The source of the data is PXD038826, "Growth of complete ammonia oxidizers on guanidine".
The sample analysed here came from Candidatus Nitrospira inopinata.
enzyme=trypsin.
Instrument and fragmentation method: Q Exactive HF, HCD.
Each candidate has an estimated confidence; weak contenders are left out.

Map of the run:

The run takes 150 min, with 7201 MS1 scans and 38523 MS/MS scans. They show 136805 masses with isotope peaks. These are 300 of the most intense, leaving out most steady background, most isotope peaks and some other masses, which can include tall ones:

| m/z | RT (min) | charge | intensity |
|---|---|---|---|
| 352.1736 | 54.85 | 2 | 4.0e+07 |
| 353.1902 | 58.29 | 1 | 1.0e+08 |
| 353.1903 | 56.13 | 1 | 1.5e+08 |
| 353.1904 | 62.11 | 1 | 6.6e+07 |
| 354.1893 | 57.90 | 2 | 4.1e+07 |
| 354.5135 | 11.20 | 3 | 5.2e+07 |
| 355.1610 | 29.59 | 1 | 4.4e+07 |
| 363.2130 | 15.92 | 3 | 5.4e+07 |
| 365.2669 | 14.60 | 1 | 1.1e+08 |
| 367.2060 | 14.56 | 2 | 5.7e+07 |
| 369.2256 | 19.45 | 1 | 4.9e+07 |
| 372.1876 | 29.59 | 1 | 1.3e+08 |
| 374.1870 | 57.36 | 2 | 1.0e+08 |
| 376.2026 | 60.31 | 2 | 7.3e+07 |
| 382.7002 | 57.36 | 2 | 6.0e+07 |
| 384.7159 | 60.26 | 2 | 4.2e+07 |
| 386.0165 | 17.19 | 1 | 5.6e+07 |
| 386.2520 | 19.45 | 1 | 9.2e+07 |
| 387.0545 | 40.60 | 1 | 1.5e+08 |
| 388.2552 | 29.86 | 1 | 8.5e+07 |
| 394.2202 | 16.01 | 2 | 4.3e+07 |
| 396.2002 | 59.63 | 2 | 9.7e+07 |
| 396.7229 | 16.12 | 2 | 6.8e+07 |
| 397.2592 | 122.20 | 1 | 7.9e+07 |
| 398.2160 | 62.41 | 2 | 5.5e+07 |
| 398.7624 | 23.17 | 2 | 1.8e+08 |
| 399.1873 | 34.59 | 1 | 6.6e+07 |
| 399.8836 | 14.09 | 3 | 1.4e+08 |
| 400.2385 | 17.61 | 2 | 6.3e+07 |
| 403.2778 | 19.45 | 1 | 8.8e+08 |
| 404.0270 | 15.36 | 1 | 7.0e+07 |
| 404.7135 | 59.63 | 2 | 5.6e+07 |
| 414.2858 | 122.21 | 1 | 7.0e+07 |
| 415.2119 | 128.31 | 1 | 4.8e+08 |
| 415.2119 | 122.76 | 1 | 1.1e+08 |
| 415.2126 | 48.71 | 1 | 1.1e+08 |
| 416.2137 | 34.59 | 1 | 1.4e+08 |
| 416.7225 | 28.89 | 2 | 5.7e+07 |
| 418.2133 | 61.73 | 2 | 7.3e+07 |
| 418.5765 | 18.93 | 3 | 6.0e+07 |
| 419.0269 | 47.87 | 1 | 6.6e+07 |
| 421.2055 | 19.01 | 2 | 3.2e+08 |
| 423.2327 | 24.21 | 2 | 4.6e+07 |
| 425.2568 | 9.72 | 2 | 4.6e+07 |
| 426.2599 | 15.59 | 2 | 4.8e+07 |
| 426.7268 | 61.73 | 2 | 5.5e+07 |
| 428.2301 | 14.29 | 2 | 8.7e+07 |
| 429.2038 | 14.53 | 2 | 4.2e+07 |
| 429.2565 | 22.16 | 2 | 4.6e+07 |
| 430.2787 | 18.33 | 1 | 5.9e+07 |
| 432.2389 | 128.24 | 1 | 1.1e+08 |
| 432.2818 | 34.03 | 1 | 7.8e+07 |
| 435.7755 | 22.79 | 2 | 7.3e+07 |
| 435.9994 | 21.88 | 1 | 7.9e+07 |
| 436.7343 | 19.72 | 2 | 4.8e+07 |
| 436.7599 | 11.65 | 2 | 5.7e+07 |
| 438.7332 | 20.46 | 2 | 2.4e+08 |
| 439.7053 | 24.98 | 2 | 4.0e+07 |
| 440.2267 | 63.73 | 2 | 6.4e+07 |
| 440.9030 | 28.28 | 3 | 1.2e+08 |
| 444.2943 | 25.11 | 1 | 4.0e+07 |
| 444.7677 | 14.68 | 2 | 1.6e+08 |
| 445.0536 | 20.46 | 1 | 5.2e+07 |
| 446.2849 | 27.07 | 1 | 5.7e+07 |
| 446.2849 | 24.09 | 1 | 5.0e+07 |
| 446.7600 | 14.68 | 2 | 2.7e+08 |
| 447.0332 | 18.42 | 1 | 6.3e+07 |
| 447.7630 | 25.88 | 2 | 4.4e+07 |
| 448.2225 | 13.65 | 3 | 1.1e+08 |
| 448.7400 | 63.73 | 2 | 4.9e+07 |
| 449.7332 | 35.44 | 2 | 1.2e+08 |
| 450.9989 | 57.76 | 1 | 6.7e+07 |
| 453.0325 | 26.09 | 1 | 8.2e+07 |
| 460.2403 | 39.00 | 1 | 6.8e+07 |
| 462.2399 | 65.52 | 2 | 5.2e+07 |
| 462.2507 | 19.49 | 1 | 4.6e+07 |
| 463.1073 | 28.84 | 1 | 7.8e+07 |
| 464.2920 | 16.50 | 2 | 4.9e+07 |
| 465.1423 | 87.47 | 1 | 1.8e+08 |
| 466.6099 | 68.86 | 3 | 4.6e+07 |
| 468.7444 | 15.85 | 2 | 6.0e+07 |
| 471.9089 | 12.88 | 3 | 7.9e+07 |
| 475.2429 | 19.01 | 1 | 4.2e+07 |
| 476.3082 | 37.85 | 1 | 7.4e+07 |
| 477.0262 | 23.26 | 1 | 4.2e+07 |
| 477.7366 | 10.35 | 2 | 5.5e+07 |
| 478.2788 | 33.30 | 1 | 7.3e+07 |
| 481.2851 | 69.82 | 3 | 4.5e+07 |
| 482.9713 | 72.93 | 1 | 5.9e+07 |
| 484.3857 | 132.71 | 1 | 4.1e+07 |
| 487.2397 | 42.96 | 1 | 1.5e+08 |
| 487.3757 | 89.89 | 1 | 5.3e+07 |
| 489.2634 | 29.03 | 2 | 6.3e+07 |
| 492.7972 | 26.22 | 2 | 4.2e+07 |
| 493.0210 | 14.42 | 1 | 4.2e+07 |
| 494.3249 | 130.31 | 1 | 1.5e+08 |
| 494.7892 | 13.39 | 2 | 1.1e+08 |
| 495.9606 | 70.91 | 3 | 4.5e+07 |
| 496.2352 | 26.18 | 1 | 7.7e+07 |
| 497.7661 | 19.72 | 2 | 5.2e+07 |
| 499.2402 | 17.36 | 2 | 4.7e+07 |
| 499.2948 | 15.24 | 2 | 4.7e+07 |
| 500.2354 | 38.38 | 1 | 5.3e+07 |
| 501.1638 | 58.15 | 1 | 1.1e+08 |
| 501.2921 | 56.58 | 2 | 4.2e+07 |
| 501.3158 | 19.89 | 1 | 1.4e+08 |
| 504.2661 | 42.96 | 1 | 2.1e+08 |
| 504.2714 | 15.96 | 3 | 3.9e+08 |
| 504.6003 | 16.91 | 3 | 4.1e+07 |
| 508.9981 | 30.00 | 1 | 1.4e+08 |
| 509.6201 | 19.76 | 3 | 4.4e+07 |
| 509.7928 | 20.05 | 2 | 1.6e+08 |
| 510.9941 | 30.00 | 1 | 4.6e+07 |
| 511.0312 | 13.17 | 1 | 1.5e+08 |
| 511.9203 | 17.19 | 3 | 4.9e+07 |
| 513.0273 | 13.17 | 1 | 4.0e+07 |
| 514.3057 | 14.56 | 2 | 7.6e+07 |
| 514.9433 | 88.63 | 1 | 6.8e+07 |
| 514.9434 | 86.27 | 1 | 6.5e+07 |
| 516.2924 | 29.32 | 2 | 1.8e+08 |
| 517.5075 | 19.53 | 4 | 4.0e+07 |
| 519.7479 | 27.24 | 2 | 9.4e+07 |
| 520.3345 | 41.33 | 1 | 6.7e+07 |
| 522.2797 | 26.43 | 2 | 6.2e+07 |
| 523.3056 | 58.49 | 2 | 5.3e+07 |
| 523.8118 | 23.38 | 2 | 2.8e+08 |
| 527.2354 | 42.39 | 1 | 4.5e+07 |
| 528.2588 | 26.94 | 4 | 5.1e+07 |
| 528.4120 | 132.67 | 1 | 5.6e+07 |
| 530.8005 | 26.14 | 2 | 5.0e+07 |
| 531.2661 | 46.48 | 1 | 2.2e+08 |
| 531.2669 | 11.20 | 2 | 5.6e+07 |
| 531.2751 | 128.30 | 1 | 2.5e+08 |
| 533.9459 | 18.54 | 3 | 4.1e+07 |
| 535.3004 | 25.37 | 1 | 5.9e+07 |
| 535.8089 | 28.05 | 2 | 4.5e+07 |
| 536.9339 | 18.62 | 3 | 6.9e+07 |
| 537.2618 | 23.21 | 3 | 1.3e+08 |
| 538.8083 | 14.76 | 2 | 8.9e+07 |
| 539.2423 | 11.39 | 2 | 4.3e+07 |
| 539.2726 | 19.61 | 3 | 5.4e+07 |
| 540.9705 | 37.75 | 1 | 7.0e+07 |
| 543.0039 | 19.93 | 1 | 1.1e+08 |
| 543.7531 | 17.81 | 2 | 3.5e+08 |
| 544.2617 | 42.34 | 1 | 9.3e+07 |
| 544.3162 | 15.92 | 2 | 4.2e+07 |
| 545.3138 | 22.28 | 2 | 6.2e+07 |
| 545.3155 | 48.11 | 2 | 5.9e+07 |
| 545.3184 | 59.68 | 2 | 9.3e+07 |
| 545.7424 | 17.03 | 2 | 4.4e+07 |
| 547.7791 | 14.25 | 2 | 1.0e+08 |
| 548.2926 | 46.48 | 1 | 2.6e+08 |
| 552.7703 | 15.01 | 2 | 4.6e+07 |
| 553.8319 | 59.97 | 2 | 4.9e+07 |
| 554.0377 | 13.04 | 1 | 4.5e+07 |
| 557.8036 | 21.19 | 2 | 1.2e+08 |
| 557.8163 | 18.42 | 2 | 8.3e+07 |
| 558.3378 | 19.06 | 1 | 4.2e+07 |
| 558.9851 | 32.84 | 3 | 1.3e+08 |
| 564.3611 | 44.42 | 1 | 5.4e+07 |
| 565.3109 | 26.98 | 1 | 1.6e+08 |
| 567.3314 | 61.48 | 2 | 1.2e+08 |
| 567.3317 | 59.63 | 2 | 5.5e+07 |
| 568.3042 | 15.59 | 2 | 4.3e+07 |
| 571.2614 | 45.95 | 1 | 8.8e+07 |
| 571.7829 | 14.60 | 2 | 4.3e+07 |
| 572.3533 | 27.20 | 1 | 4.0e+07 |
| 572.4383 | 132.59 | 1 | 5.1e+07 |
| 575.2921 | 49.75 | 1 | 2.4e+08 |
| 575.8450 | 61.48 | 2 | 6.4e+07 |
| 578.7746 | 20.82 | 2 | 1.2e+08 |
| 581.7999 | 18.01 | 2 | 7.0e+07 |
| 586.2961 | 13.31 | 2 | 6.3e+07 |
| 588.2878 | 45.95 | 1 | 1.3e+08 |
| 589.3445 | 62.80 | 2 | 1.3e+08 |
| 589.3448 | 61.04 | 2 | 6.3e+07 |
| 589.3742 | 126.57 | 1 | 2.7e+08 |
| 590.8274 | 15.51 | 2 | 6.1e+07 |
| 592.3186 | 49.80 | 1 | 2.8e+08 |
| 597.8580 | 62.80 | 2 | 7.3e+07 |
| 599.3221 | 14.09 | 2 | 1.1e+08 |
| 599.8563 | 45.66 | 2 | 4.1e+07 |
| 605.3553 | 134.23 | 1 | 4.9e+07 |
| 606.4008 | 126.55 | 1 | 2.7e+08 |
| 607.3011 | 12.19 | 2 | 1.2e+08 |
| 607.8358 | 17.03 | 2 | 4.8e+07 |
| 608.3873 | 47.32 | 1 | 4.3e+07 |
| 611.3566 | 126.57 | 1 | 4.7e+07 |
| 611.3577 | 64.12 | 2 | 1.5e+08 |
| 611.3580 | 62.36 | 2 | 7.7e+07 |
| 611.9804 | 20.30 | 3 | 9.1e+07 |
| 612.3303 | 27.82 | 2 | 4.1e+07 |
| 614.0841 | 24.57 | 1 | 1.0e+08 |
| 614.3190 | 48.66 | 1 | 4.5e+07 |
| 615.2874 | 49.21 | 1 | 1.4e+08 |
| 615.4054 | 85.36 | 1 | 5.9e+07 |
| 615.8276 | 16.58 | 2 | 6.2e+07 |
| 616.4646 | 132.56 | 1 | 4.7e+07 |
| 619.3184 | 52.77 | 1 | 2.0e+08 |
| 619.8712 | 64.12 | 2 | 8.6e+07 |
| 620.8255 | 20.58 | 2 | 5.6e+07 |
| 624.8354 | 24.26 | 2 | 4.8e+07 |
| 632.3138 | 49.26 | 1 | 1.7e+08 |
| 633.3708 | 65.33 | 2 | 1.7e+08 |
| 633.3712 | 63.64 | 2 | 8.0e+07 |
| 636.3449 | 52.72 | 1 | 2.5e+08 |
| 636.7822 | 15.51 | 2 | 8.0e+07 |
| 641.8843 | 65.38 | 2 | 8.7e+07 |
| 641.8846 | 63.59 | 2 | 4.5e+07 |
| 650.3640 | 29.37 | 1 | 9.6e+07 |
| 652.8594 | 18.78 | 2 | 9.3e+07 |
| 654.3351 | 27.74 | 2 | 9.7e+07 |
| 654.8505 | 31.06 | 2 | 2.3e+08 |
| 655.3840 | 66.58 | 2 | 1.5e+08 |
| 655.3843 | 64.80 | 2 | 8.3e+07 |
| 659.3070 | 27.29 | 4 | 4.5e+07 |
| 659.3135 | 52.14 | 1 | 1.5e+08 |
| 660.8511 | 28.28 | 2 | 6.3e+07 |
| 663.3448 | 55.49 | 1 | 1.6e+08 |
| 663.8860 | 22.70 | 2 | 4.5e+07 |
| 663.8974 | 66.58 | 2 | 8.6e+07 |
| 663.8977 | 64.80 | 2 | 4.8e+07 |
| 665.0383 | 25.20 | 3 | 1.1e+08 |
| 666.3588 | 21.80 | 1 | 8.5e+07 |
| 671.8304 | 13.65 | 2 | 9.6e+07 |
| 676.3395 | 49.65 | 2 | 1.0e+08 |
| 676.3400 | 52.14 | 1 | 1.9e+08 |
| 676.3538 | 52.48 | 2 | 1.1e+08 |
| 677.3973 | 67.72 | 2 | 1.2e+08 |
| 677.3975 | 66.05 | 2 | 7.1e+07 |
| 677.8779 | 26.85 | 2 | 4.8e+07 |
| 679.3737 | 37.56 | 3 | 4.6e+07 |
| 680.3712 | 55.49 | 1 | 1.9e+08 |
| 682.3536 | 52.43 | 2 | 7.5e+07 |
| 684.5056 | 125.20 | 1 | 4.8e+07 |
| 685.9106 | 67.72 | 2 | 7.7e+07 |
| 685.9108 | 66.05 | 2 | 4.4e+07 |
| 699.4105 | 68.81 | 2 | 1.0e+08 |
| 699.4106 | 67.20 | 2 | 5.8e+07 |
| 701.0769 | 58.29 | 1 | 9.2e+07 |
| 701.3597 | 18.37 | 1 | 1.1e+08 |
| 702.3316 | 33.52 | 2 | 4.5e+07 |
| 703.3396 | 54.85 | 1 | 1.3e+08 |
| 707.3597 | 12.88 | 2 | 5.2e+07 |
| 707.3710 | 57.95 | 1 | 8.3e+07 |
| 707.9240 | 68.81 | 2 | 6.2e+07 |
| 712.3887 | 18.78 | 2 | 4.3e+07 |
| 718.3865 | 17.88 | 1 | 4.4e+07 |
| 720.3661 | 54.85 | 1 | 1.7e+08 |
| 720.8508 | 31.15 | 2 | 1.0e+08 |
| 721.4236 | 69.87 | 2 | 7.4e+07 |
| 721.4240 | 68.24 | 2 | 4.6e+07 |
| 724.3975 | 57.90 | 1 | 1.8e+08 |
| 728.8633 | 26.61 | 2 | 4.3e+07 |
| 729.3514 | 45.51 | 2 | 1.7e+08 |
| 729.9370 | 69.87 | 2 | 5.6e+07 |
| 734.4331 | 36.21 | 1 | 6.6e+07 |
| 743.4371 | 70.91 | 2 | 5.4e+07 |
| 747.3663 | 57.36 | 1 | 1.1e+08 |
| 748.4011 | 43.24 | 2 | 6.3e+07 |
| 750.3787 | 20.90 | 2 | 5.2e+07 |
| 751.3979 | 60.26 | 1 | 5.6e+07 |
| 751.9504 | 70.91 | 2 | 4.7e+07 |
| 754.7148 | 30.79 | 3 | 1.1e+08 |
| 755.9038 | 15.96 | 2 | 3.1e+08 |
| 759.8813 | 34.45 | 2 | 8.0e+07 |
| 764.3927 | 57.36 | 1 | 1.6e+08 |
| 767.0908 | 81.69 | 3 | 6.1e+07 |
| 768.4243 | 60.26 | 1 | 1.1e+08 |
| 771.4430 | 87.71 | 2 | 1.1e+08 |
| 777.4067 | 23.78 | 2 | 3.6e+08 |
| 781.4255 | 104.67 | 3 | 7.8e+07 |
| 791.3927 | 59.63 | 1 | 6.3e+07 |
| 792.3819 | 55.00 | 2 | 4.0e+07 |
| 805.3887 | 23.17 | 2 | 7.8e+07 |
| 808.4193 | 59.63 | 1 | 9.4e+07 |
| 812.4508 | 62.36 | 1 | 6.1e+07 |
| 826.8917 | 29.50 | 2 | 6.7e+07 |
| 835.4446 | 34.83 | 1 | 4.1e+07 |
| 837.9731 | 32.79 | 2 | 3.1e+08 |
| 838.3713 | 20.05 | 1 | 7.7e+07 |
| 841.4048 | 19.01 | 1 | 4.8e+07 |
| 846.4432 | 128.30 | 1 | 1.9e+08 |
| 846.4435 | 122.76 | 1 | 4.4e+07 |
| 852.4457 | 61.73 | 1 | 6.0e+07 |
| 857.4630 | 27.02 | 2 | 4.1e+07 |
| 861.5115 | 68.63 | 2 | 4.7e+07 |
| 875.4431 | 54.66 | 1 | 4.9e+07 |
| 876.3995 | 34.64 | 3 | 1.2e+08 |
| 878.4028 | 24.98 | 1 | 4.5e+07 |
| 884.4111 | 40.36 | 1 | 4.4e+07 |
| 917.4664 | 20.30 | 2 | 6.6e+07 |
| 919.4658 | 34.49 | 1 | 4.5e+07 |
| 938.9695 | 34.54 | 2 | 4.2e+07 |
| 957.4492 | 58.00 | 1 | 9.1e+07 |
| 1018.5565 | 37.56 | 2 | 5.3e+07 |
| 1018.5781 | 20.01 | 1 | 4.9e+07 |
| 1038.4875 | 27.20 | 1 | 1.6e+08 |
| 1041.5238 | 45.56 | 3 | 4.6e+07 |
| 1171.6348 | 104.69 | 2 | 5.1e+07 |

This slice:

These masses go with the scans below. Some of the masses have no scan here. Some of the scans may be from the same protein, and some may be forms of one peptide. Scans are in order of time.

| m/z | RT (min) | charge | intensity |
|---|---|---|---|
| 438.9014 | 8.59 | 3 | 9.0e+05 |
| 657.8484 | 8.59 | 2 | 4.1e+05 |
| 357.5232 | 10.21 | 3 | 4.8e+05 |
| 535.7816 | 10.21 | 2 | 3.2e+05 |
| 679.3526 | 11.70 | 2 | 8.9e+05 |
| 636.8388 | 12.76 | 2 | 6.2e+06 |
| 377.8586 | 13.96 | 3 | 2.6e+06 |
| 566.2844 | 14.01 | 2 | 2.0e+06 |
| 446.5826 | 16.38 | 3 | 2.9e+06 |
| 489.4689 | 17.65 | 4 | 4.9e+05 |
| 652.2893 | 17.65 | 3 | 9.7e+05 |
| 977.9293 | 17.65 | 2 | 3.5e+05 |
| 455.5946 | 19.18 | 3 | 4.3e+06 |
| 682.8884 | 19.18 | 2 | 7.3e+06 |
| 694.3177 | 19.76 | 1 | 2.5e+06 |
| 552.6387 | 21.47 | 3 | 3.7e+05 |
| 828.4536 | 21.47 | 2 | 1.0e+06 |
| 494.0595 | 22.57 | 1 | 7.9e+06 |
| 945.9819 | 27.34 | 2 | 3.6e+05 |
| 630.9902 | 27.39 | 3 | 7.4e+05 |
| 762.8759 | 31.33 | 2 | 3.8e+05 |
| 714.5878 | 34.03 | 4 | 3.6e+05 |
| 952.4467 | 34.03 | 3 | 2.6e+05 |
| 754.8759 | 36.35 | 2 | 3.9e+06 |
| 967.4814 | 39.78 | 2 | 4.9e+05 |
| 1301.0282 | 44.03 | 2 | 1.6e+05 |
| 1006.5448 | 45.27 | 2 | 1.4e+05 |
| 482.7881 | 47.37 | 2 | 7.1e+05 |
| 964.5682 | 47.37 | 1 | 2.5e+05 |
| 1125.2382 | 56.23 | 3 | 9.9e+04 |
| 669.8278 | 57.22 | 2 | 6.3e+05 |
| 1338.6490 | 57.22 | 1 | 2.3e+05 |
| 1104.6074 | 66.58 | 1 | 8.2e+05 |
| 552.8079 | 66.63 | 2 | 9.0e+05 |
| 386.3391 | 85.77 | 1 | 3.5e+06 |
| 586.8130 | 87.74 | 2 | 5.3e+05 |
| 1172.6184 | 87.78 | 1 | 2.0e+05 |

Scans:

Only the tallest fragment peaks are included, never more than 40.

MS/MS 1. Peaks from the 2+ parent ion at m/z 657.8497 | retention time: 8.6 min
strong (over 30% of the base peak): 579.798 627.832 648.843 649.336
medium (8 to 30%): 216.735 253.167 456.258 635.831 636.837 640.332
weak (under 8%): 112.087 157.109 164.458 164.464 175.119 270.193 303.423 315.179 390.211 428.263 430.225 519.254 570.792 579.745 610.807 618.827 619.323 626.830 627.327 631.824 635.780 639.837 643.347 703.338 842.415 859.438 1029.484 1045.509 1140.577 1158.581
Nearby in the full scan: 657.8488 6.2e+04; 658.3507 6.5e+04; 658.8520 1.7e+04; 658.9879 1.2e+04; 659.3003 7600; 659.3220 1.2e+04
Proposed sequence: LRGEPSREGTGR (confident, 99%)
Protein: Amine oxidase, flavin-containing (NITINOP_0921, A0A0S4KRQ6, Candidatus Nitrospira)
Peak assignments:
- 175.12: y1 +R
- 390.21: y4 +GTG
- 519.25: y5 +E
- 859.44: y8 +PSR
- 430.23: y8^2
- 1045.51: y10 +GE
- 270.19: b2 +LR
- 456.26: b4 +GE
- 1140.58: b11
- 570.79: b11^2
- 157.11: y1-H2O
- 315.18: y3-H2O
- 842.42: y8-NH3
- 253.17: b2-NH3
- 428.26: a4
- 648.84: precursor-H2O^2
- 649.34: precursor-NH3^2
- 112.09: Imm-R-NH3

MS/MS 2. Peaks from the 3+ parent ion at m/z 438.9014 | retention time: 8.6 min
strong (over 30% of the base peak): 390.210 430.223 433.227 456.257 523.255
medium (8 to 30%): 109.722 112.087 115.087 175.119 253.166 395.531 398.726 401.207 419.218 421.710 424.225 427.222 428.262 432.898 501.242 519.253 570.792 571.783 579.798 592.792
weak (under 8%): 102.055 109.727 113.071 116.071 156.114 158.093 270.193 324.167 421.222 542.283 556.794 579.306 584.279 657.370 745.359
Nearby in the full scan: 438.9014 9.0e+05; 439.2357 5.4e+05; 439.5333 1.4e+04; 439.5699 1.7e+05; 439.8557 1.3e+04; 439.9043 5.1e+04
The same neutral mass as scan 1, at another charge and at about the same time. Recurring here: scan 1's b2, b4, b11^2, y1, y4, y5 and y8^2.
Proposed sequence: LRGEPSREGTGR (confident, 99%)
Protein: Amine oxidase, flavin-containing (NITINOP_0921, A0A0S4KRQ6, Candidatus Nitrospira)
Peak assignments:
- 175.12: y1 +R
- 390.21: y4 +GTG
- 519.25: y5 +E
- 430.22: y8^2 +PSR
- 523.26: y10^2 +GE
- 401.21: y11^3 +R
- 270.19: b2 +LR
- 456.26: b4 +GE
- 398.73: b7^2 +PSR
- 542.28: b10^2 +EGT
- 570.79: b11^2 +G
- 158.09: y1-NH3
- 501.24: y5-H2O
- 745.36: y7-NH3
- 421.22: y8-H2O^2
- 421.71: y8-NH3^2
- 592.79: y11-NH3^2
- 253.17: b2-NH3
- 428.26: a4
- 432.90: precursor-H2O^3
- 433.23: precursor-NH3^3
- 102.06: Imm-E
- 112.09: Imm-R-NH3

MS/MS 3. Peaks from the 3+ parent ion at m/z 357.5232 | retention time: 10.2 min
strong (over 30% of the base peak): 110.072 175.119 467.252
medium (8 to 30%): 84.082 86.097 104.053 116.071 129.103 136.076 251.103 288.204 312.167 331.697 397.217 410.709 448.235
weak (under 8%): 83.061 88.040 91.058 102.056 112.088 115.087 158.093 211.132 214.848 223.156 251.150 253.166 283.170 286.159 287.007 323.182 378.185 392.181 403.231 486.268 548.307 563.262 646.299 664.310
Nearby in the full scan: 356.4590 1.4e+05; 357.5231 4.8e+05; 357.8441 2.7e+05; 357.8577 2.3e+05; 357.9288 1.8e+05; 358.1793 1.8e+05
Proposed sequence: HLRTDC[+57.0215]IR (confident, 99%)
Protein: Amine oxidase, flavin-containing (NITINOP_0921, A0A0S4KRQ6, Candidatus Nitrospira)
Peak assignments:
- 175.12: y1 +R
- 288.20: y2 +I
- 448.24: y3 +C[+57.0215]
- 563.26: y4 +D
- 664.31: y5 +T
- 410.71: y6^2 +R
- 467.25: y7^2 +L
- 251.15: b2 +HL
- 312.17: b5^2 +RTD
- 392.18: b6^2 +C[+57.0215]
- 158.09: y1-NH3
- 646.30: y5-H2O
- 223.16: a2
- 486.27: internal LRTD
- 86.10: Imm-L/I
- 88.04: Imm-D
- 110.07: Imm-H
- 112.09: Imm-R-NH3

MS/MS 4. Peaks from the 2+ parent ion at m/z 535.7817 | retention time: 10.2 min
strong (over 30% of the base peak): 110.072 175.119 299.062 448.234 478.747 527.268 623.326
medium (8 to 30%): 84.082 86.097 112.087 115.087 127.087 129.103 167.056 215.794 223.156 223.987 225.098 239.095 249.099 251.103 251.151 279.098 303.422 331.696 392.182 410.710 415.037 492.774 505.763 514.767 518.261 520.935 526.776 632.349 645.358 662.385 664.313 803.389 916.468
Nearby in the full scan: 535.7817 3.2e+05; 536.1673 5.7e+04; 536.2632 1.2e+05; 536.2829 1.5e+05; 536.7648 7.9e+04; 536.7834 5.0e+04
Same neutral mass as scan 3, at another charge and at about the same time. The peaks in common include that scan's b2, b6^2, y1, y3, y5 and y6^2.
Proposed sequence: HLRTDC[+57.0215]IR (confident, 98%)
Protein: Amine oxidase, flavin-containing (NITINOP_0921, A0A0S4KRQ6, Candidatus Nitrospira)
Peak assignments:
- 175.12: y1 +R
- 448.23: y3 +C[+57.0215]I
- 664.31: y5 +TD
- 410.71: y6^2 +R
- 251.15: b2 +HL
- 623.33: b5 +RTD
- 392.18: b6^2 +C[+57.0215]
- 803.39: y6-NH3
- 916.47: y7-NH3
- 223.16: a2
- 526.78: precursor-H2O^2
- 527.27: precursor-NH3^2
- 86.10: Imm-L/I
- 110.07: Imm-H
- 112.09: Imm-R-NH3

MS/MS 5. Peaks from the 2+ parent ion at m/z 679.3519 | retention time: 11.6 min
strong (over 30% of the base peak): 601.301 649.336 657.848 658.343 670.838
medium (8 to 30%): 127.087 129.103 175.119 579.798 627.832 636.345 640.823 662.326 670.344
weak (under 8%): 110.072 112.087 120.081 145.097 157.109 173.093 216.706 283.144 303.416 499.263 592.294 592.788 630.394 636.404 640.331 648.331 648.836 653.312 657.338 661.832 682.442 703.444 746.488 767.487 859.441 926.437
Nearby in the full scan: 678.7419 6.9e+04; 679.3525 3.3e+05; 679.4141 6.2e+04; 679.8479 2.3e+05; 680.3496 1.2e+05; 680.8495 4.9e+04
Proposed sequence: no peptide assigned

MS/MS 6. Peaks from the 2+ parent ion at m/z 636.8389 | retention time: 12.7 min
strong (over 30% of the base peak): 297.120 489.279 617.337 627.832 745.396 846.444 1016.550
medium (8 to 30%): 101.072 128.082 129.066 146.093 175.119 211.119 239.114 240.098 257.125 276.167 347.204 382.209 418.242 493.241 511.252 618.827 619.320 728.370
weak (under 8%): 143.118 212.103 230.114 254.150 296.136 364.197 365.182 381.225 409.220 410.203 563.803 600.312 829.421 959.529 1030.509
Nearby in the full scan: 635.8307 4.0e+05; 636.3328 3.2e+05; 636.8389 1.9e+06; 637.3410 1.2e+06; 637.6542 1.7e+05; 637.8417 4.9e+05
Proposed sequence: QQGLTQQAAATR (confident, 99%)
Protein: HTH cro/C1-type domain-containing protein (NITINOP_3005, A0A0S4KX63, Candidatus Nitrospira)
Peak assignments:
- 175.12: y1 +R
- 276.17: y2 +T
- 347.20: y3 +A
- 418.24: y4 +A
- 489.28: y5 +A
- 617.34: y6 +Q
- 745.40: y7 +Q
- 846.44: y8 +T
- 959.53: y9 +L
- 1016.55: y10 +G
- 257.13: b2 +QQ
- 600.31: y6-NH3
- 728.37: y7-NH3
- 364.20: y7-H2O^2
- 829.42: y8-NH3
- 563.80: y11-H2O^2
- 239.11: b2-H2O
- 240.10: b2-NH3
- 296.14: b3-H2O
- 297.12: b3-NH3
- 409.22: b4-H2O
- 410.20: b4-NH3
- 511.25: b5-NH3
- 101.07: a1
- 627.83: precursor-H2O^2
- 212.10: internal TQ-H2O
- 230.11: internal TQ

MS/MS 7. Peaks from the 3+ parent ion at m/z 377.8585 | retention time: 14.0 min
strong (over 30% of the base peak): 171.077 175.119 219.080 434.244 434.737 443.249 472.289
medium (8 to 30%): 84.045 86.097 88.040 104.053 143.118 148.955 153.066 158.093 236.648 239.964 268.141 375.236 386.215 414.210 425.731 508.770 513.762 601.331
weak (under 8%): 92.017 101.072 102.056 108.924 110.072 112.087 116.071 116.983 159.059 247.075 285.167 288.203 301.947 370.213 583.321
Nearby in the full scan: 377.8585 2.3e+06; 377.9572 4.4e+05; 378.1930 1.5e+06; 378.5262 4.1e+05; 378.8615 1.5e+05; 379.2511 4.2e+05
Proposed sequence: DMQREPSLR (confident, 99%)
Protein: Polymer-forming cytoskeletal protein (NITINOP_0899, A0A0S4KW76, Candidatus Nitrospira)
Peak assignments:
- 175.12: y1 +R
- 288.20: y2 +L
- 375.24: y3 +S
- 472.29: y4 +P
- 236.65: y4^2
- 601.33: y5 +E
- 443.25: y7^2 +QR
- 508.77: y8^2 +M
- 247.08: b2 +DM
- 158.09: y1-NH3
- 583.32: y5-H2O
- 370.21: y6-H2O^2
- 434.24: y7-H2O^2
- 434.74: y7-NH3^2
- 88.04: a1
- 219.08: a2
- 285.17: internal QR
- 414.21: internal QRE
- 84.05: Imm-E-H2O
- 86.10: Imm-L/I
- 101.07: Imm-Q
- 102.06: Imm-E
- 104.05: Imm-M
- 112.09: Imm-R-NH3

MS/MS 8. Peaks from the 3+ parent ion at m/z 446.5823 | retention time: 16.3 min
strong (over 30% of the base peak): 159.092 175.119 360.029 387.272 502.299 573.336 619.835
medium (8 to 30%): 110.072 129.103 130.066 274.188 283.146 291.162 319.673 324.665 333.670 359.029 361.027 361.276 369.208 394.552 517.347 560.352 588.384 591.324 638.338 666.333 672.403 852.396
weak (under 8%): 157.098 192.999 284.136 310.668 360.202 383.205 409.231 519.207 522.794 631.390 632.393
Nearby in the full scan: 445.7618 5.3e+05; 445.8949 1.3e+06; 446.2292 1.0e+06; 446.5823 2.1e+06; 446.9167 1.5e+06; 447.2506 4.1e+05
Proposed sequence: VGHRDTVADLVR (confident, 99%)
Protein: Formyltetrahydrofolate deformylase (purU, A0A0S4KNJ9, Candidatus Nitrospira)
Peak assignments:
- 175.12: y1 +R
- 274.19: y2 +V
- 387.27: y3 +L
- 502.30: y4 +D
- 573.34: y5 +A
- 672.40: y6 +V
- 522.79: y9^2 +RDT
- 591.32: y10^2 +H
- 394.55: y10^3
- 619.84: y11^2 +G
- 157.10: b2 +VG
- 283.15: b5^2 +HRD
- 666.33: b6 +T
- 333.67: b6^2
- 383.21: b7^2 +V
- 324.67: b6-H2O^2
- 129.10: a2
- 638.34: a6
- 110.07: Imm-H

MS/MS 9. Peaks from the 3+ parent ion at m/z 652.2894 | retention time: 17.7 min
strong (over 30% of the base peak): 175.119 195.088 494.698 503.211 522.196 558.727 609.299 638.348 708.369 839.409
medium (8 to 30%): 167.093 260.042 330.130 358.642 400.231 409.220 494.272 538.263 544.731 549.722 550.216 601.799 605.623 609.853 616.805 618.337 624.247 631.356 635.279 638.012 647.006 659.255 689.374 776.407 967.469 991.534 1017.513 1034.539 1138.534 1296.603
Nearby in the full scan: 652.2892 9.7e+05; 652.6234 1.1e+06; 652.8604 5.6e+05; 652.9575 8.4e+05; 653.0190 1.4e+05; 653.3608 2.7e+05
Proposed sequence: HGPDDHGTGNQMVAEYAR (confident, 99%)
Protein: Copper resistance protein A (copA, A0A0S4KUM0, Candidatus Nitrospira)
Peak assignments:
- 175.12: y1 +R
- 409.22: y3 +YA
- 538.26: y4 +E
- 609.30: y5 +A
- 708.37: y6 +V
- 839.41: y7 +M
- 967.47: y8 +Q
- 1138.53: y10 +GN
- 1296.60: y12 +GT
- 195.09: b2 +HG
- 522.20: b5 +PDD
- 659.26: b6 +H
- 330.13: b6^2
- 358.64: b7^2 +G
- 494.70: b10^2 +TGN
- 558.73: b11^2 +Q
- 624.25: b12^2 +M
- 549.72: b11-H2O^2
- 550.22: b11-NH3^2
- 167.09: a2

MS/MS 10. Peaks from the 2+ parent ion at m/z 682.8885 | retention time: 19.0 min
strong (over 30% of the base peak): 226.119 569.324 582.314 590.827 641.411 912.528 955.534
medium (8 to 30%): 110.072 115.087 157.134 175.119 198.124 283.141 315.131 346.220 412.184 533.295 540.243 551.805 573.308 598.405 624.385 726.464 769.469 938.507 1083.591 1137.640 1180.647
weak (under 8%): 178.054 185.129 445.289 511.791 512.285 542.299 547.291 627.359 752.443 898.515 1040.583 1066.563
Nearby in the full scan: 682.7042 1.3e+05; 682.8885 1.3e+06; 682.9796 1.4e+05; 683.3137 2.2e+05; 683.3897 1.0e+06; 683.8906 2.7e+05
Proposed sequence: AIPQGEQPVVK[+43.0058]R (probable, 90%)
Protein: Polymer-forming cytoskeletal protein (NITINOP_0899, A0A0S4KW76, Candidatus Nitrospira)
Peak assignments:
- 175.12: y1 +R
- 346.22: y2 +K[+43.0058]
- 445.29: y3 +V
- 641.41: y5 +PV
- 769.47: y6 +Q
- 898.52: y7 +E
- 955.53: y8 +G
- 1083.59: y9 +Q
- 542.30: y9^2
- 1180.65: y10 +P
- 590.83: y10^2
- 185.13: b2 +AI
- 624.39: y5-NH3
- 752.44: y6-NH3
- 938.51: y8-NH3
- 1066.56: y9-NH3
- 533.30: y9-H2O^2
- 582.31: y10-NH3^2
- 157.13: a2
- 198.12: internal PQ-CO
- 226.12: internal PQ
- 283.14: internal PQG
- 315.13: internal QGE
- 412.18: internal PQGE
- 540.24: internal PQGEQ

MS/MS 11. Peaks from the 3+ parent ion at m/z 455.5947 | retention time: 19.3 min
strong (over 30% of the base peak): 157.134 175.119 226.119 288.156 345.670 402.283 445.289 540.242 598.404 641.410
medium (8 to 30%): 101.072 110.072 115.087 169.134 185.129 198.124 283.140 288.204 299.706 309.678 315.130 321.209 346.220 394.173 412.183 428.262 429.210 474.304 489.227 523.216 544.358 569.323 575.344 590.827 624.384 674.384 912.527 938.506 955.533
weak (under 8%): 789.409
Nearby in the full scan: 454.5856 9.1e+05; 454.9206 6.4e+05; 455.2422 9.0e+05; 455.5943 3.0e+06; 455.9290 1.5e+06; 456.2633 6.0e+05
The same neutral mass as scan 10, in a different charge state and at about the same time. Recurring here: that scan's b2, y1, y2, y3, y5, y8 and y10^2.
Proposed sequence: AIPQGEQPVVK[+43.0058]R (probable, 90%)
Protein: Polymer-forming cytoskeletal protein (NITINOP_0899, A0A0S4KW76, Candidatus Nitrospira)
Peak assignments:
- 175.12: y1 +R
- 346.22: y2 +K[+43.0058]
- 445.29: y3 +V
- 544.36: y4 +V
- 641.41: y5 +P
- 321.21: y5^2
- 955.53: y8 +GEQ
- 590.83: y10^2 +PQ
- 185.13: b2 +AI
- 428.26: y3-NH3
- 624.38: y5-NH3
- 938.51: y8-NH3
- 157.13: a2
- 198.12: internal PQ-CO
- 226.12: internal PQ
- 283.14: internal PQG
- 315.13: internal QGE
- 412.18: internal PQGE
- 540.24: internal PQGEQ
- 101.07: Imm-Q

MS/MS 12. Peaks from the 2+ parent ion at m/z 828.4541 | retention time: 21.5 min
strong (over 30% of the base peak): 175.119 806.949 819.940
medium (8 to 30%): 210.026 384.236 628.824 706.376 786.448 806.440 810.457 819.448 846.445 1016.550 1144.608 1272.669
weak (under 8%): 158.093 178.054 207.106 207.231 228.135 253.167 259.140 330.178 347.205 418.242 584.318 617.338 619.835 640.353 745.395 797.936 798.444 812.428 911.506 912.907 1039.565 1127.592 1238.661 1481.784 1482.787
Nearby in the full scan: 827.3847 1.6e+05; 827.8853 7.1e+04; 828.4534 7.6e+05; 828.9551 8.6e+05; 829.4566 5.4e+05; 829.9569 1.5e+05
Relative to scan 6, this peptide measures about 383.23 Da heavier. Shared peaks include that scan's y1, y3, y4, y6, y7, y8 and y10. Moved by the same mass: that scan's b2 to 640.35 (b5 here).
Proposed sequence: [+43.0058]-AIRQQGLTQQAAATR (probable, 85%)
Protein: HTH cro/C1-type domain-containing protein (NITINOP_3005, A0A0S4KX63, Candidatus Nitrospira)
Peak assignments:
- 175.12: y1 +R
- 347.21: y3 +AT
- 418.24: y4 +A
- 617.34: y6 +QA
- 745.40: y7 +Q
- 846.45: y8 +T
- 1016.55: y10 +GL
- 1144.61: y11 +Q
- 1272.67: y12 +Q
- 228.14: b2 +[+43.0058]-AI
- 384.24: b3 +R
- 640.35: b5 +QQ
- 810.46: b7 +GL
- 911.51: b8 +T
- 1039.57: b9 +Q
- 584.32: b10^2 +Q
- 1238.66: b11 +A
- 619.84: b11^2
- 1481.78: b14 +AAT
- 158.09: y1-NH3
- 259.14: y2-NH3
- 330.18: y3-NH3
- 1127.59: y11-NH3
- 706.38: y13-NH3^2
- 819.45: precursor-H2O^2
- 819.94: precursor-NH3^2
- 1482.79: b14 13C

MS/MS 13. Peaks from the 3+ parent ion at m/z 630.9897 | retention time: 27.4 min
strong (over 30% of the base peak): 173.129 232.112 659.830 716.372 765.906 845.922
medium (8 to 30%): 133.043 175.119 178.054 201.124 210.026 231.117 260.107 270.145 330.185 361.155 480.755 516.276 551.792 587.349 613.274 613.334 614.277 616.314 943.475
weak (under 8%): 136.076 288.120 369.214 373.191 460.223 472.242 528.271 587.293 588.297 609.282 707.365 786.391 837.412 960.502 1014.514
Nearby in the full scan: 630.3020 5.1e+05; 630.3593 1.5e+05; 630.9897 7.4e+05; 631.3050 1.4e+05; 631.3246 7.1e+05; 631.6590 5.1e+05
Proposed sequence: TVC[+57.0215]VLSEAAPSYAPNRR (confident, 99%)
Protein: Amine oxidase, flavin-containing (NITINOP_0921, A0A0S4KRQ6, Candidatus Nitrospira)
Peak assignments:
- 175.12: y1 +R
- 960.50: y8
- 480.76: y8^2
- 516.28: y9^2 +A
- 551.79: y10^2 +A
- 616.31: y11^2 +E
- 659.83: y12^2 +S
- 716.37: y13^2 +L
- 765.91: y14^2 +V
- 845.92: y15^2 +C[+57.0215]
- 201.12: b2 +TV
- 361.16: b3 +C[+57.0215]
- 460.22: b4 +V
- 943.48: y8-NH3
- 472.24: y8-NH3^2
- 1014.51: y9-NH3
- 707.37: y13-H2O^2
- 837.41: y15-NH3^2
- 173.13: a2
- 232.11: internal VC[+57.0215]-CO
- 260.11: internal VC[+57.0215]
- 288.12: internal SEA
- 373.19: internal C[+57.0215]VL
- 133.04: Imm-C(cam)
- 136.08: Imm-Y

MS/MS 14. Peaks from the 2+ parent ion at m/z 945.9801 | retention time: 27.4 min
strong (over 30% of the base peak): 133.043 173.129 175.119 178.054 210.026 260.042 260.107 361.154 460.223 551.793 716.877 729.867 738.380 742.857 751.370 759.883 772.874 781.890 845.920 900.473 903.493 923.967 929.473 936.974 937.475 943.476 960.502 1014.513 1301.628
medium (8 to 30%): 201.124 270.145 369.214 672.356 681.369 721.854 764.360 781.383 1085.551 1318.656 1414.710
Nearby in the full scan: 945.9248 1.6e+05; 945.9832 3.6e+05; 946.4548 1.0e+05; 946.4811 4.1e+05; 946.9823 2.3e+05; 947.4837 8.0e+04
Same neutral mass as scan 13, in a different charge state and at about the same time. The peaks in common include scan 13's b2, b3, b4, y1, y8, y10^2 and y15^2.
Proposed sequence: TVC[+57.0215]VLSEAAPSYAPNRR (probable, 90%)
Protein: Amine oxidase, flavin-containing (NITINOP_0921, A0A0S4KRQ6, Candidatus Nitrospira)
Peak assignments:
- 175.12: y1 +R
- 960.50: y8
- 551.79: y10^2 +AA
- 1318.66: y12 +SE
- 845.92: y15^2 +C[+57.0215]VL
- 201.12: b2 +TV
- 361.15: b3 +C[+57.0215]
- 460.22: b4 +V
- 943.48: y8-NH3
- 1014.51: y9-NH3
- 1085.55: y10-NH3
- 1301.63: y12-NH3
- 1414.71: y13-NH3
- 173.13: a2
- 936.97: precursor-H2O^2
- 937.48: precursor-NH3^2
- 133.04: Imm-C(cam)

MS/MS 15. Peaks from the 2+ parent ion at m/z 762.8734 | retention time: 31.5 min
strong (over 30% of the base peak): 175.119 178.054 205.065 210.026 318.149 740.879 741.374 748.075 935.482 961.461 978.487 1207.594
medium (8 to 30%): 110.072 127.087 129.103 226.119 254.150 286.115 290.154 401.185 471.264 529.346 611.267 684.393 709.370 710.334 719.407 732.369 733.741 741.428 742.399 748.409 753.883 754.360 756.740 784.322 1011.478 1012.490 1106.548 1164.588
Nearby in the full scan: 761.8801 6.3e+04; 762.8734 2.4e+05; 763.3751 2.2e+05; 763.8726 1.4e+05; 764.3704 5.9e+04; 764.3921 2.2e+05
Proposed sequence: M[+15.9949]GLTQPK[+43.0058]VSSMMR (probable, 90%)
Protein: HTH cro/C1-type domain-containing protein (NITINOP_3005, A0A0S4KX63, Candidatus Nitrospira)
Peak assignments:
- 175.12: y1 +R
- 611.27: y5
- 710.33: y6 +V
- 978.49: y8 +PK[+43.0058]
- 1106.55: y9 +Q
- 1207.59: y10 +T
- 205.07: b2 +M[+15.9949]G
- 318.15: b3 +L
- 961.46: y8-NH3
- 254.15: b3-CH4SO
- 401.19: b4-H2O
- 290.15: a3
- 754.36: precursor-NH3^2

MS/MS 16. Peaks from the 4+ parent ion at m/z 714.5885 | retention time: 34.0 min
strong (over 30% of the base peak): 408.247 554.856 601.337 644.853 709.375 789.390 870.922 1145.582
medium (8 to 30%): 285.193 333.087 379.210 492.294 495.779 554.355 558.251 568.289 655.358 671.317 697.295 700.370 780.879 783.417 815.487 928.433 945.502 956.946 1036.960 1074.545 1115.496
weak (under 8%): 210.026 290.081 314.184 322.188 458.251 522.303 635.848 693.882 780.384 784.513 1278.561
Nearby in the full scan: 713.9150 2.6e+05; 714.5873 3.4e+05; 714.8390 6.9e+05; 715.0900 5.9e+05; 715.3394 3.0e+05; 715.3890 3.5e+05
Proposed sequence: LAHGLYQC[+57.0215]GDYC[+57.0215]ESGTLDGALVSGRR (confident, 99%)
Protein: Amine oxidase, flavin-containing (NITINOP_0921, A0A0S4KRQ6, Candidatus Nitrospira)
Peak assignments:
- 815.49: y8
- 408.25: y8^2
- 522.30: y10^2 +LD
- 601.34: y12^2 +GT
- 644.85: y13^2 +S
- 709.38: y14^2 +E
- 789.39: y15^2 +C[+57.0215]
- 870.92: y16^2 +Y
- 928.43: y17^2 +D
- 956.95: y18^2 +G
- 1036.96: y19^2 +C[+57.0215]
- 322.19: b3 +LAH
- 379.21: b4 +G
- 492.29: b5 +L
- 655.36: b6 +Y
- 783.42: b7 +Q
- 1115.50: b10 +C[+57.0215]GD
- 558.25: b10^2
- 1278.56: b11 +Y
- 458.25: y4-NH3
- 635.85: y13-H2O^2
- 700.37: y14-H2O^2
- 780.38: y15-H2O^2
- 780.88: y15-NH3^2
- 290.08: internal C[+57.0215]E
- 333.09: internal C[+57.0215]GD

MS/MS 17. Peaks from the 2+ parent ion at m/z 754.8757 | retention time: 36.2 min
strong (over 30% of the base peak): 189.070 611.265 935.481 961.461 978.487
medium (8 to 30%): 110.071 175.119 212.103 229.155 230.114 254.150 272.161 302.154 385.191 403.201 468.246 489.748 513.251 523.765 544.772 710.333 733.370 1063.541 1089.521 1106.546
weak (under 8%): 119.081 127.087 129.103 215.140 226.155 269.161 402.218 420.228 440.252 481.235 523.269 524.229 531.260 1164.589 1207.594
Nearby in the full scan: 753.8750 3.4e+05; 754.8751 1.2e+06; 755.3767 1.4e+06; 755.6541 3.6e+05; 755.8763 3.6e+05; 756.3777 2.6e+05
Against scan 15, the neutral mass is about 16.00 Da lighter. Shared peaks include that scan's y1, y5, y6, y8, y9 and y10. Shifted by that mass: scan 15's b2 to 189.07, b3 to 302.15.
Proposed sequence: MGLTQPK[+43.0058]VSSMMR (probable, 90%)
Protein: HTH cro/C1-type domain-containing protein (NITINOP_3005, A0A0S4KX63, Candidatus Nitrospira)
Peak assignments:
- 175.12: y1 +R
- 524.23: y4 +SMM
- 611.27: y5 +S
- 710.33: y6 +V
- 978.49: y8 +PK[+43.0058]
- 489.75: y8^2
- 1106.55: y9 +Q
- 1207.59: y10 +T
- 189.07: b2 +MG
- 302.15: b3 +L
- 403.20: b4 +T
- 531.26: b5 +Q
- 961.46: y8-NH3
- 481.24: y8-NH3^2
- 1089.52: y9-NH3
- 544.77: y9-H2O^2
- 385.19: b4-H2O
- 513.25: b5-H2O
- 212.10: internal TQ-H2O
- 215.14: internal LT
- 230.11: internal TQ
- 254.15: internal GLT-H2O
- 269.16: internal PK[+43.0058]
- 272.16: internal GLT
- 440.25: internal LTQP

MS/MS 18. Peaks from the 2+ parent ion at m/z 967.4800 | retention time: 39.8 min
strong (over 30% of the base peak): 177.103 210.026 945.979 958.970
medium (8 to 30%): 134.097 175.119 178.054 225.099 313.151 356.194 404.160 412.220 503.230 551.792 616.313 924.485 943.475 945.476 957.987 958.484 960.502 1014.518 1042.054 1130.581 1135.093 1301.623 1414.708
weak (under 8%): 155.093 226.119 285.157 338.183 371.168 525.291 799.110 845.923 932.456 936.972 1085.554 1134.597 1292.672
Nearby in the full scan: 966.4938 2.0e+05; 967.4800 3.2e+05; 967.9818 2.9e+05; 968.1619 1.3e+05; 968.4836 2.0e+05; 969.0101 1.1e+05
Proposed sequence: [+43.0058]-TVC[+57.0215]VLSEAAPSYAPNRR (possible, 40%)
Protein: Amine oxidase, flavin-containing (NITINOP_0921, A0A0S4KRQ6, Candidatus Nitrospira), if the peptide is right
Peak assignments:
- 175.12: y1 +R
- 960.50: y8
- 551.79: y10^2 +AA
- 845.92: y15^2
- 404.16: b3 +[+43.0058]-TVC[+57.0215]
- 503.23: b4 +V
- 616.31: b5 +L
- 525.29: y4-NH3
- 943.48: y8-NH3
- 1014.52: y9-NH3
- 1085.55: y10-NH3
- 1301.62: y12-NH3
- 1414.71: y13-NH3
- 226.12: b2-H2O
- 958.48: precursor-H2O^2
- 958.97: precursor-NH3^2

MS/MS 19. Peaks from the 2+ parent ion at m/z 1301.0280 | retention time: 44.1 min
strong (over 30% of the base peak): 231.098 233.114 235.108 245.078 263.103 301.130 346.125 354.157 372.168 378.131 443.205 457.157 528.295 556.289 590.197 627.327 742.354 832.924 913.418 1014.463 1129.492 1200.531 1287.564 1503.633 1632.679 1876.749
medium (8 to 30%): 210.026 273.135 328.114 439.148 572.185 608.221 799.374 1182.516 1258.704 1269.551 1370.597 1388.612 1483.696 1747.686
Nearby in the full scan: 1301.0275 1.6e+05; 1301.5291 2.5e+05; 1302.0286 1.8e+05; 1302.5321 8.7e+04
Proposed sequence: HYAALADGNTDASTDEDETEDFDV (confident, 99%)
Protein: Uncharacterized protein (NITINOP_1626, A0A0S4KTF1, Candidatus Nitrospira)
Peak assignments:
- 233.11: y2 +DV
- 301.13: b2 +HY
- 372.17: b3 +A
- 443.21: b4 +A
- 556.29: b5 +L
- 627.33: b6 +A
- 742.35: b7 +D
- 799.37: b8 +G
- 913.42: b9 +N
- 1014.46: b10 +T
- 1129.49: b11 +D
- 1200.53: b12 +A
- 1287.56: b13 +S
- 1388.61: b14 +T
- 1503.63: b15 +D
- 1632.68: b16 +E
- 1876.75: b18 +DE
- 354.16: b3-H2O
- 1182.52: b12-H2O
- 1269.55: b13-H2O
- 1370.60: b14-H2O
- 273.14: a2
- 528.30: a5
- 231.10: internal ET
- 235.11: internal YA
- 245.08: internal DE
- 263.10: internal DF
- 328.11: internal TDE-H2O
- 346.13: internal TDE
- 378.13: internal DFD

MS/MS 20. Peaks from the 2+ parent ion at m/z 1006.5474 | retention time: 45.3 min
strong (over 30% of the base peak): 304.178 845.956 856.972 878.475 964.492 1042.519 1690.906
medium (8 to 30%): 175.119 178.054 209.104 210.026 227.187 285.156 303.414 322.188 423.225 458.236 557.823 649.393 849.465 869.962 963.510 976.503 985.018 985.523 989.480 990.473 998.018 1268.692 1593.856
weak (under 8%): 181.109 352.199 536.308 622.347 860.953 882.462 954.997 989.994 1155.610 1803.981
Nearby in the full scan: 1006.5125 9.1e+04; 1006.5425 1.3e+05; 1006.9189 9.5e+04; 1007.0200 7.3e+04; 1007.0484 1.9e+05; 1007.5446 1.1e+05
Proposed sequence: HALPPLDLLPSAPETTSPR (probable, 90%)
Protein: Amine oxidase, flavin-containing (NITINOP_0921, A0A0S4KRQ6, Candidatus Nitrospira)
Peak assignments:
- 175.12: y1 +R
- 1042.52: y10
- 1155.61: y11 +L
- 1268.69: y12 +L
- 1593.86: y15 +PLD
- 1690.91: y16 +P
- 845.96: y16^2
- 1803.98: y17 +L
- 209.10: b2 +HA
- 322.19: b3 +L
- 304.18: b3-H2O
- 181.11: a2
- 423.23: internal PPLD
- 536.31: internal PPLDL
- 649.39: internal PPLDLL

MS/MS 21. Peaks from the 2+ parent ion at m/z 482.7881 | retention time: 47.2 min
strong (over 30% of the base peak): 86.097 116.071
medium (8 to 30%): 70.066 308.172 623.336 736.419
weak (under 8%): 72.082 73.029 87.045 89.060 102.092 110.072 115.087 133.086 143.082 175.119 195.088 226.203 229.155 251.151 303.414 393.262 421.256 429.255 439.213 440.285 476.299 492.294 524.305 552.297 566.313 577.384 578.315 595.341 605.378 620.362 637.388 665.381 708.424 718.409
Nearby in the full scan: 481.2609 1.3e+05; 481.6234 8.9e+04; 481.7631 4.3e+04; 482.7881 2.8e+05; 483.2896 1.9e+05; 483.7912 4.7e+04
Proposed sequence: IGHLMLALP (probable, 90%)
Protein: HTH cro/C1-type domain-containing protein (NITINOP_3005, A0A0S4KX63, Candidatus Nitrospira)
Peak assignments:
- 116.07: y1 +P
- 229.16: y2 +L
- 308.17: b3 +IGH
- 421.26: b4 +L
- 552.30: b5 +M
- 665.38: b6 +L
- 736.42: b7 +A
- 718.41: b7-H2O
- 393.26: a4
- 524.31: a5
- 637.39: a6
- 708.42: a7
- 195.09: internal GH
- 251.15: internal HL
- 429.26: internal LMLA
- 439.21: internal GHLM
- 70.07: Imm-P
- 86.10: Imm-L/I
- 110.07: Imm-H

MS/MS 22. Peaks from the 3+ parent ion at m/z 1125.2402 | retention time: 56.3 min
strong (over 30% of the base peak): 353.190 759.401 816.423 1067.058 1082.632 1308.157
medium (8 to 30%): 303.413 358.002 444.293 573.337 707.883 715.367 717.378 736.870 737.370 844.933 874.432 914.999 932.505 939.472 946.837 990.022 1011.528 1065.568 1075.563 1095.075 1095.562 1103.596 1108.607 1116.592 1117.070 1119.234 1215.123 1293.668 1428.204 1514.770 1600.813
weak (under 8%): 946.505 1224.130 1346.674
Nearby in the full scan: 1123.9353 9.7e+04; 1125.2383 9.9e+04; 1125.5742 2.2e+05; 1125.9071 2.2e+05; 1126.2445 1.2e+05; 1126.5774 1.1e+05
Proposed sequence: VSTTLYFDAPEPPRREPWLMLN[+0.9840]GEEGLVR (probable, 90%)
Protein: Amine oxidase, flavin-containing (NITINOP_0921, A0A0S4KRQ6, Candidatus Nitrospira)
Peak assignments:
- 444.29: y4
- 573.34: y5 +E
- 759.40: y7 +GE
- 874.43: y8 +N[+0.9840]
- 1514.77: y13
- 1075.56: y18^2
- 1224.13: y21^2 +APE
- 1308.16: b22^2
- 1067.06: y18-NH3^2
- 1215.12: y21-H2O^2
- 1346.67: y23-NH3^2
- 1428.20: y24-NH3^2
- 1119.23: precursor-H2O^3

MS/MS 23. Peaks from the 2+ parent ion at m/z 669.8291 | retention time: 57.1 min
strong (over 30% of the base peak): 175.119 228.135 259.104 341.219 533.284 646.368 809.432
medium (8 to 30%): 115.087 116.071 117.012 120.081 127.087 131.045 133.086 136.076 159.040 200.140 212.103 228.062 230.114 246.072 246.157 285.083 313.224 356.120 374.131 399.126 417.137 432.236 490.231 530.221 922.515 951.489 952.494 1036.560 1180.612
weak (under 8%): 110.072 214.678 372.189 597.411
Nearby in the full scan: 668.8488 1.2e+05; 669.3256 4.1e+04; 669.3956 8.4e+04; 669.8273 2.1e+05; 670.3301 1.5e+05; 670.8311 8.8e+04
Proposed sequence: [+43.0058]-DSGNLYLTWAR (probable, 90%)
Protein: Uncharacterized protein (NITINOP_1626, A0A0S4KTF1, Candidatus Nitrospira)
Peak assignments:
- 175.12: y1 +R
- 246.16: y2 +A
- 432.24: y3 +W
- 533.28: y4 +T
- 646.37: y5 +L
- 809.43: y6 +Y
- 922.52: y7 +L
- 1036.56: y8 +N
- 1180.61: y10 +SG
- 159.04: b1 +[+43.0058]-D
- 246.07: b2 +S
- 417.14: b4 +GN
- 530.22: b5 +L
- 228.06: b2-H2O
- 285.08: b3-H2O
- 399.13: b4-H2O
- 131.05: a1
- 200.14: internal NL-CO
- 228.14: internal NL
- 259.10: internal SGN
- 372.19: internal SGNL
- 136.08: Imm-Y

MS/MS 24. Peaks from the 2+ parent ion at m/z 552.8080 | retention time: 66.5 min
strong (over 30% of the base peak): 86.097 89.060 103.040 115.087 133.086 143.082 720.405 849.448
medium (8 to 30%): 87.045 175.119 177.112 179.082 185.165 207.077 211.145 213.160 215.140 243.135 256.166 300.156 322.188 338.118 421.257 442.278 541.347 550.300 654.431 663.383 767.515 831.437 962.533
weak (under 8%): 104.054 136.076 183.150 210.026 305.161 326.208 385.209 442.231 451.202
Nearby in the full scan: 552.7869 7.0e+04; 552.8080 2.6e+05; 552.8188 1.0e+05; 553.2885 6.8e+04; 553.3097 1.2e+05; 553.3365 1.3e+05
Proposed sequence: [+43.0058]-VIEGIEVFR (probable, 90%)
Protein: HTH cro/C1-type domain-containing protein (NITINOP_3005, A0A0S4KX63, Candidatus Nitrospira)
Peak assignments:
- 175.12: y1 +R
- 322.19: y2 +F
- 421.26: y3 +V
- 550.30: y4 +E
- 663.38: y5 +I
- 720.41: y6 +G
- 849.45: y7 +E
- 962.53: y8 +I
- 143.08: b1 +[+43.0058]-V
- 256.17: b2 +I
- 385.21: b3 +E
- 442.23: b4 +G
- 305.16: y2-NH3
- 831.44: y7-H2O
- 115.09: a1
- 215.14: internal IE-CO
- 243.14: internal IE
- 300.16: internal IEG
- 86.10: Imm-L/I

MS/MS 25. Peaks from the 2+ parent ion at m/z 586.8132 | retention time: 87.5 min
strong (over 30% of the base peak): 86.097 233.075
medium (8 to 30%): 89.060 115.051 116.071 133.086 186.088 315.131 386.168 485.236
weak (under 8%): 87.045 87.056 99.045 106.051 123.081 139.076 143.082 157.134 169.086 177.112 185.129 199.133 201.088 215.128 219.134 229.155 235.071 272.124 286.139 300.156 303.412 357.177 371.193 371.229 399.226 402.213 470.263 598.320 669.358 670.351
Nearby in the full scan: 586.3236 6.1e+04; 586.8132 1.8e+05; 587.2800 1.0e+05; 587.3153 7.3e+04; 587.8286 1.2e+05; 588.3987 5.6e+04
Proposed sequence: [+43.0058]-AAEAVLADVALS (probable, 90%)
Protein: Amine oxidase, flavin-containing (NITINOP_0921, A0A0S4KRQ6, Candidatus Nitrospira)
Peak assignments:
- 106.05: y1 +S
- 219.13: y2 +L
- 115.05: b1 +[+43.0058]-A
- 186.09: b2 +A
- 315.13: b3 +E
- 386.17: b4 +A
- 485.24: b5 +V
- 598.32: b6 +L
- 669.36: b7 +A
- 371.23: y4-H2O
- 87.06: a1
- 272.12: internal AEA
- 286.14: internal ADV
- 300.16: internal EAV
- 357.18: internal ADVA
- 371.19: internal AEAV
- 399.23: internal VLAD
- 86.10: Imm-L/I

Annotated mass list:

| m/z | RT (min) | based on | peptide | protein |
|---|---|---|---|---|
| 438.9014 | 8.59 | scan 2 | LRGEPSREGTGR | Amine oxidase, flavin-containing (A0A0S4KRQ6) |
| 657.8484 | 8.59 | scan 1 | LRGEPSREGTGR | Amine oxidase, flavin-containing (A0A0S4KRQ6) |
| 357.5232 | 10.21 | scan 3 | HLRTDC[+57.0215]IR | Amine oxidase, flavin-containing (A0A0S4KRQ6) |
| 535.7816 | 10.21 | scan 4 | HLRTDC[+57.0215]IR | Amine oxidase, flavin-containing (A0A0S4KRQ6) |
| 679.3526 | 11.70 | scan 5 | unknown | - |
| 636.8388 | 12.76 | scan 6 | QQGLTQQAAATR | HTH cro/C1-type domain-containing protein (A0A0S4KX63) |
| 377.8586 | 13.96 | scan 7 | DMQREPSLR | Polymer-forming cytoskeletal protein (A0A0S4KW76) |
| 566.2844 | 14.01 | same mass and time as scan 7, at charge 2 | DMQREPSLR | Polymer-forming cytoskeletal protein (A0A0S4KW76) |
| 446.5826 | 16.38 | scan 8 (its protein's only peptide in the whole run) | VGHRDTVADLVR | purU (rests on one peptide) |
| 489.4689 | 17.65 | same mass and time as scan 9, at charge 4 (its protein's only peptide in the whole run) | HGPDDHGTGNQMVAEYAR | copA (rests on one peptide) |
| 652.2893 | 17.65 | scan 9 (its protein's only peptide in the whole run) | HGPDDHGTGNQMVAEYAR | copA (rests on one peptide) |
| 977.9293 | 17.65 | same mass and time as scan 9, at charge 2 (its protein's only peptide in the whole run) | HGPDDHGTGNQMVAEYAR | copA (rests on one peptide) |
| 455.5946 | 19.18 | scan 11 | AIPQGEQPVVK[+43.0058]R | Polymer-forming cytoskeletal protein (A0A0S4KW76) |
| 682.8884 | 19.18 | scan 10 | AIPQGEQPVVK[+43.0058]R | Polymer-forming cytoskeletal protein (A0A0S4KW76) |
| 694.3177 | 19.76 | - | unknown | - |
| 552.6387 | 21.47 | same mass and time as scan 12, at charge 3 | [+43.0058]-AIRQQGLTQQAAATR | HTH cro/C1-type domain-containing protein (A0A0S4KX63) |
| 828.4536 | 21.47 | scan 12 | [+43.0058]-AIRQQGLTQQAAATR | HTH cro/C1-type domain-containing protein (A0A0S4KX63) |
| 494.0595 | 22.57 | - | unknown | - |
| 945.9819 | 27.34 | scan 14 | TVC[+57.0215]VLSEAAPSYAPNRR | Amine oxidase, flavin-containing (A0A0S4KRQ6) |
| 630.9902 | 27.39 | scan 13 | TVC[+57.0215]VLSEAAPSYAPNRR | Amine oxidase, flavin-containing (A0A0S4KRQ6) |
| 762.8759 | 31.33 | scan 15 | M[+15.9949]GLTQPK[+43.0058]VSSMMR | HTH cro/C1-type domain-containing protein (A0A0S4KX63) |
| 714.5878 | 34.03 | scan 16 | LAHGLYQC[+57.0215]GDYC[+57.0215]ESGTLDGALVSGRR | Amine oxidase, flavin-containing (A0A0S4KRQ6) |
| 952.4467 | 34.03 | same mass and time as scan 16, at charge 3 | LAHGLYQC[+57.0215]GDYC[+57.0215]ESGTLDGALVSGRR | Amine oxidase, flavin-containing (A0A0S4KRQ6) |
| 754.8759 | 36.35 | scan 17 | MGLTQPK[+43.0058]VSSMMR | HTH cro/C1-type domain-containing protein (A0A0S4KX63) |
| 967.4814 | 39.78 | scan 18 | [+43.0058]-TVC[+57.0215]VLSEAAPSYAPNRR (only a guess) | Amine oxidase, flavin-containing (A0A0S4KRQ6), if the peptide is right |
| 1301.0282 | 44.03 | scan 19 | HYAALADGNTDASTDEDETEDFDV | Uncharacterized protein (A0A0S4KTF1) |
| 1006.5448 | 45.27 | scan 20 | HALPPLDLLPSAPETTSPR | Amine oxidase, flavin-containing (A0A0S4KRQ6) |
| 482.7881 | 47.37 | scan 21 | IGHLMLALP | HTH cro/C1-type domain-containing protein (A0A0S4KX63) |
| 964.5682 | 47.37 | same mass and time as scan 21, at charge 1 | IGHLMLALP | HTH cro/C1-type domain-containing protein (A0A0S4KX63) |
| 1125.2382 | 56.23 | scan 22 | VSTTLYFDAPEPPRREPWLMLN[+0.9840]GEEGLVR | Amine oxidase, flavin-containing (A0A0S4KRQ6) |
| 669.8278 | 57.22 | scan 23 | [+43.0058]-DSGNLYLTWAR | Uncharacterized protein (A0A0S4KTF1) |
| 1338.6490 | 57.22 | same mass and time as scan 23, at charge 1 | [+43.0058]-DSGNLYLTWAR | Uncharacterized protein (A0A0S4KTF1) |
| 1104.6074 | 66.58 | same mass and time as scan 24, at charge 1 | [+43.0058]-VIEGIEVFR | HTH cro/C1-type domain-containing protein (A0A0S4KX63) |
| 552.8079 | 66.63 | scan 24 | [+43.0058]-VIEGIEVFR | HTH cro/C1-type domain-containing protein (A0A0S4KX63) |
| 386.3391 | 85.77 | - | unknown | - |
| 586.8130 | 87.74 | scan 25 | [+43.0058]-AAEAVLADVALS | Amine oxidase, flavin-containing (A0A0S4KRQ6) |
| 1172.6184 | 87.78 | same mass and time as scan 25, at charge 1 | [+43.0058]-AAEAVLADVALS | Amine oxidase, flavin-containing (A0A0S4KRQ6) |

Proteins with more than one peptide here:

- Scans 1, 2, 3, 4, 13, 14, 16, 20, 22 and 25: 7 peptides of Amine oxidase, flavin-containing (NITINOP_0921, A0A0S4KRQ6, Candidatus Nitrospira). These scans cover residues 258-315 and 353-417 of its 417 residues. Scan 18 may belong here too.
- Scans 6, 12, 15, 17, 21 and 24: 5 peptides of HTH cro/C1-type domain-containing protein (NITINOP_3005, A0A0S4KX63, Candidatus Nitrospira). These scans cover residues 5-13, 43-70 and 103-111 of its 111 residues.
- Scans 7, 10 and 11: 2 peptides of Polymer-forming cytoskeletal protein (NITINOP_0899, A0A0S4KW76, Candidatus Nitrospira). These scans cover residues 141-161 of its 164 residues.
- Scans 19 and 23: 2 peptides of Uncharacterized protein (NITINOP_1626, A0A0S4KTF1, Candidatus Nitrospira). These scans cover residues 55-89 of its 89 residues.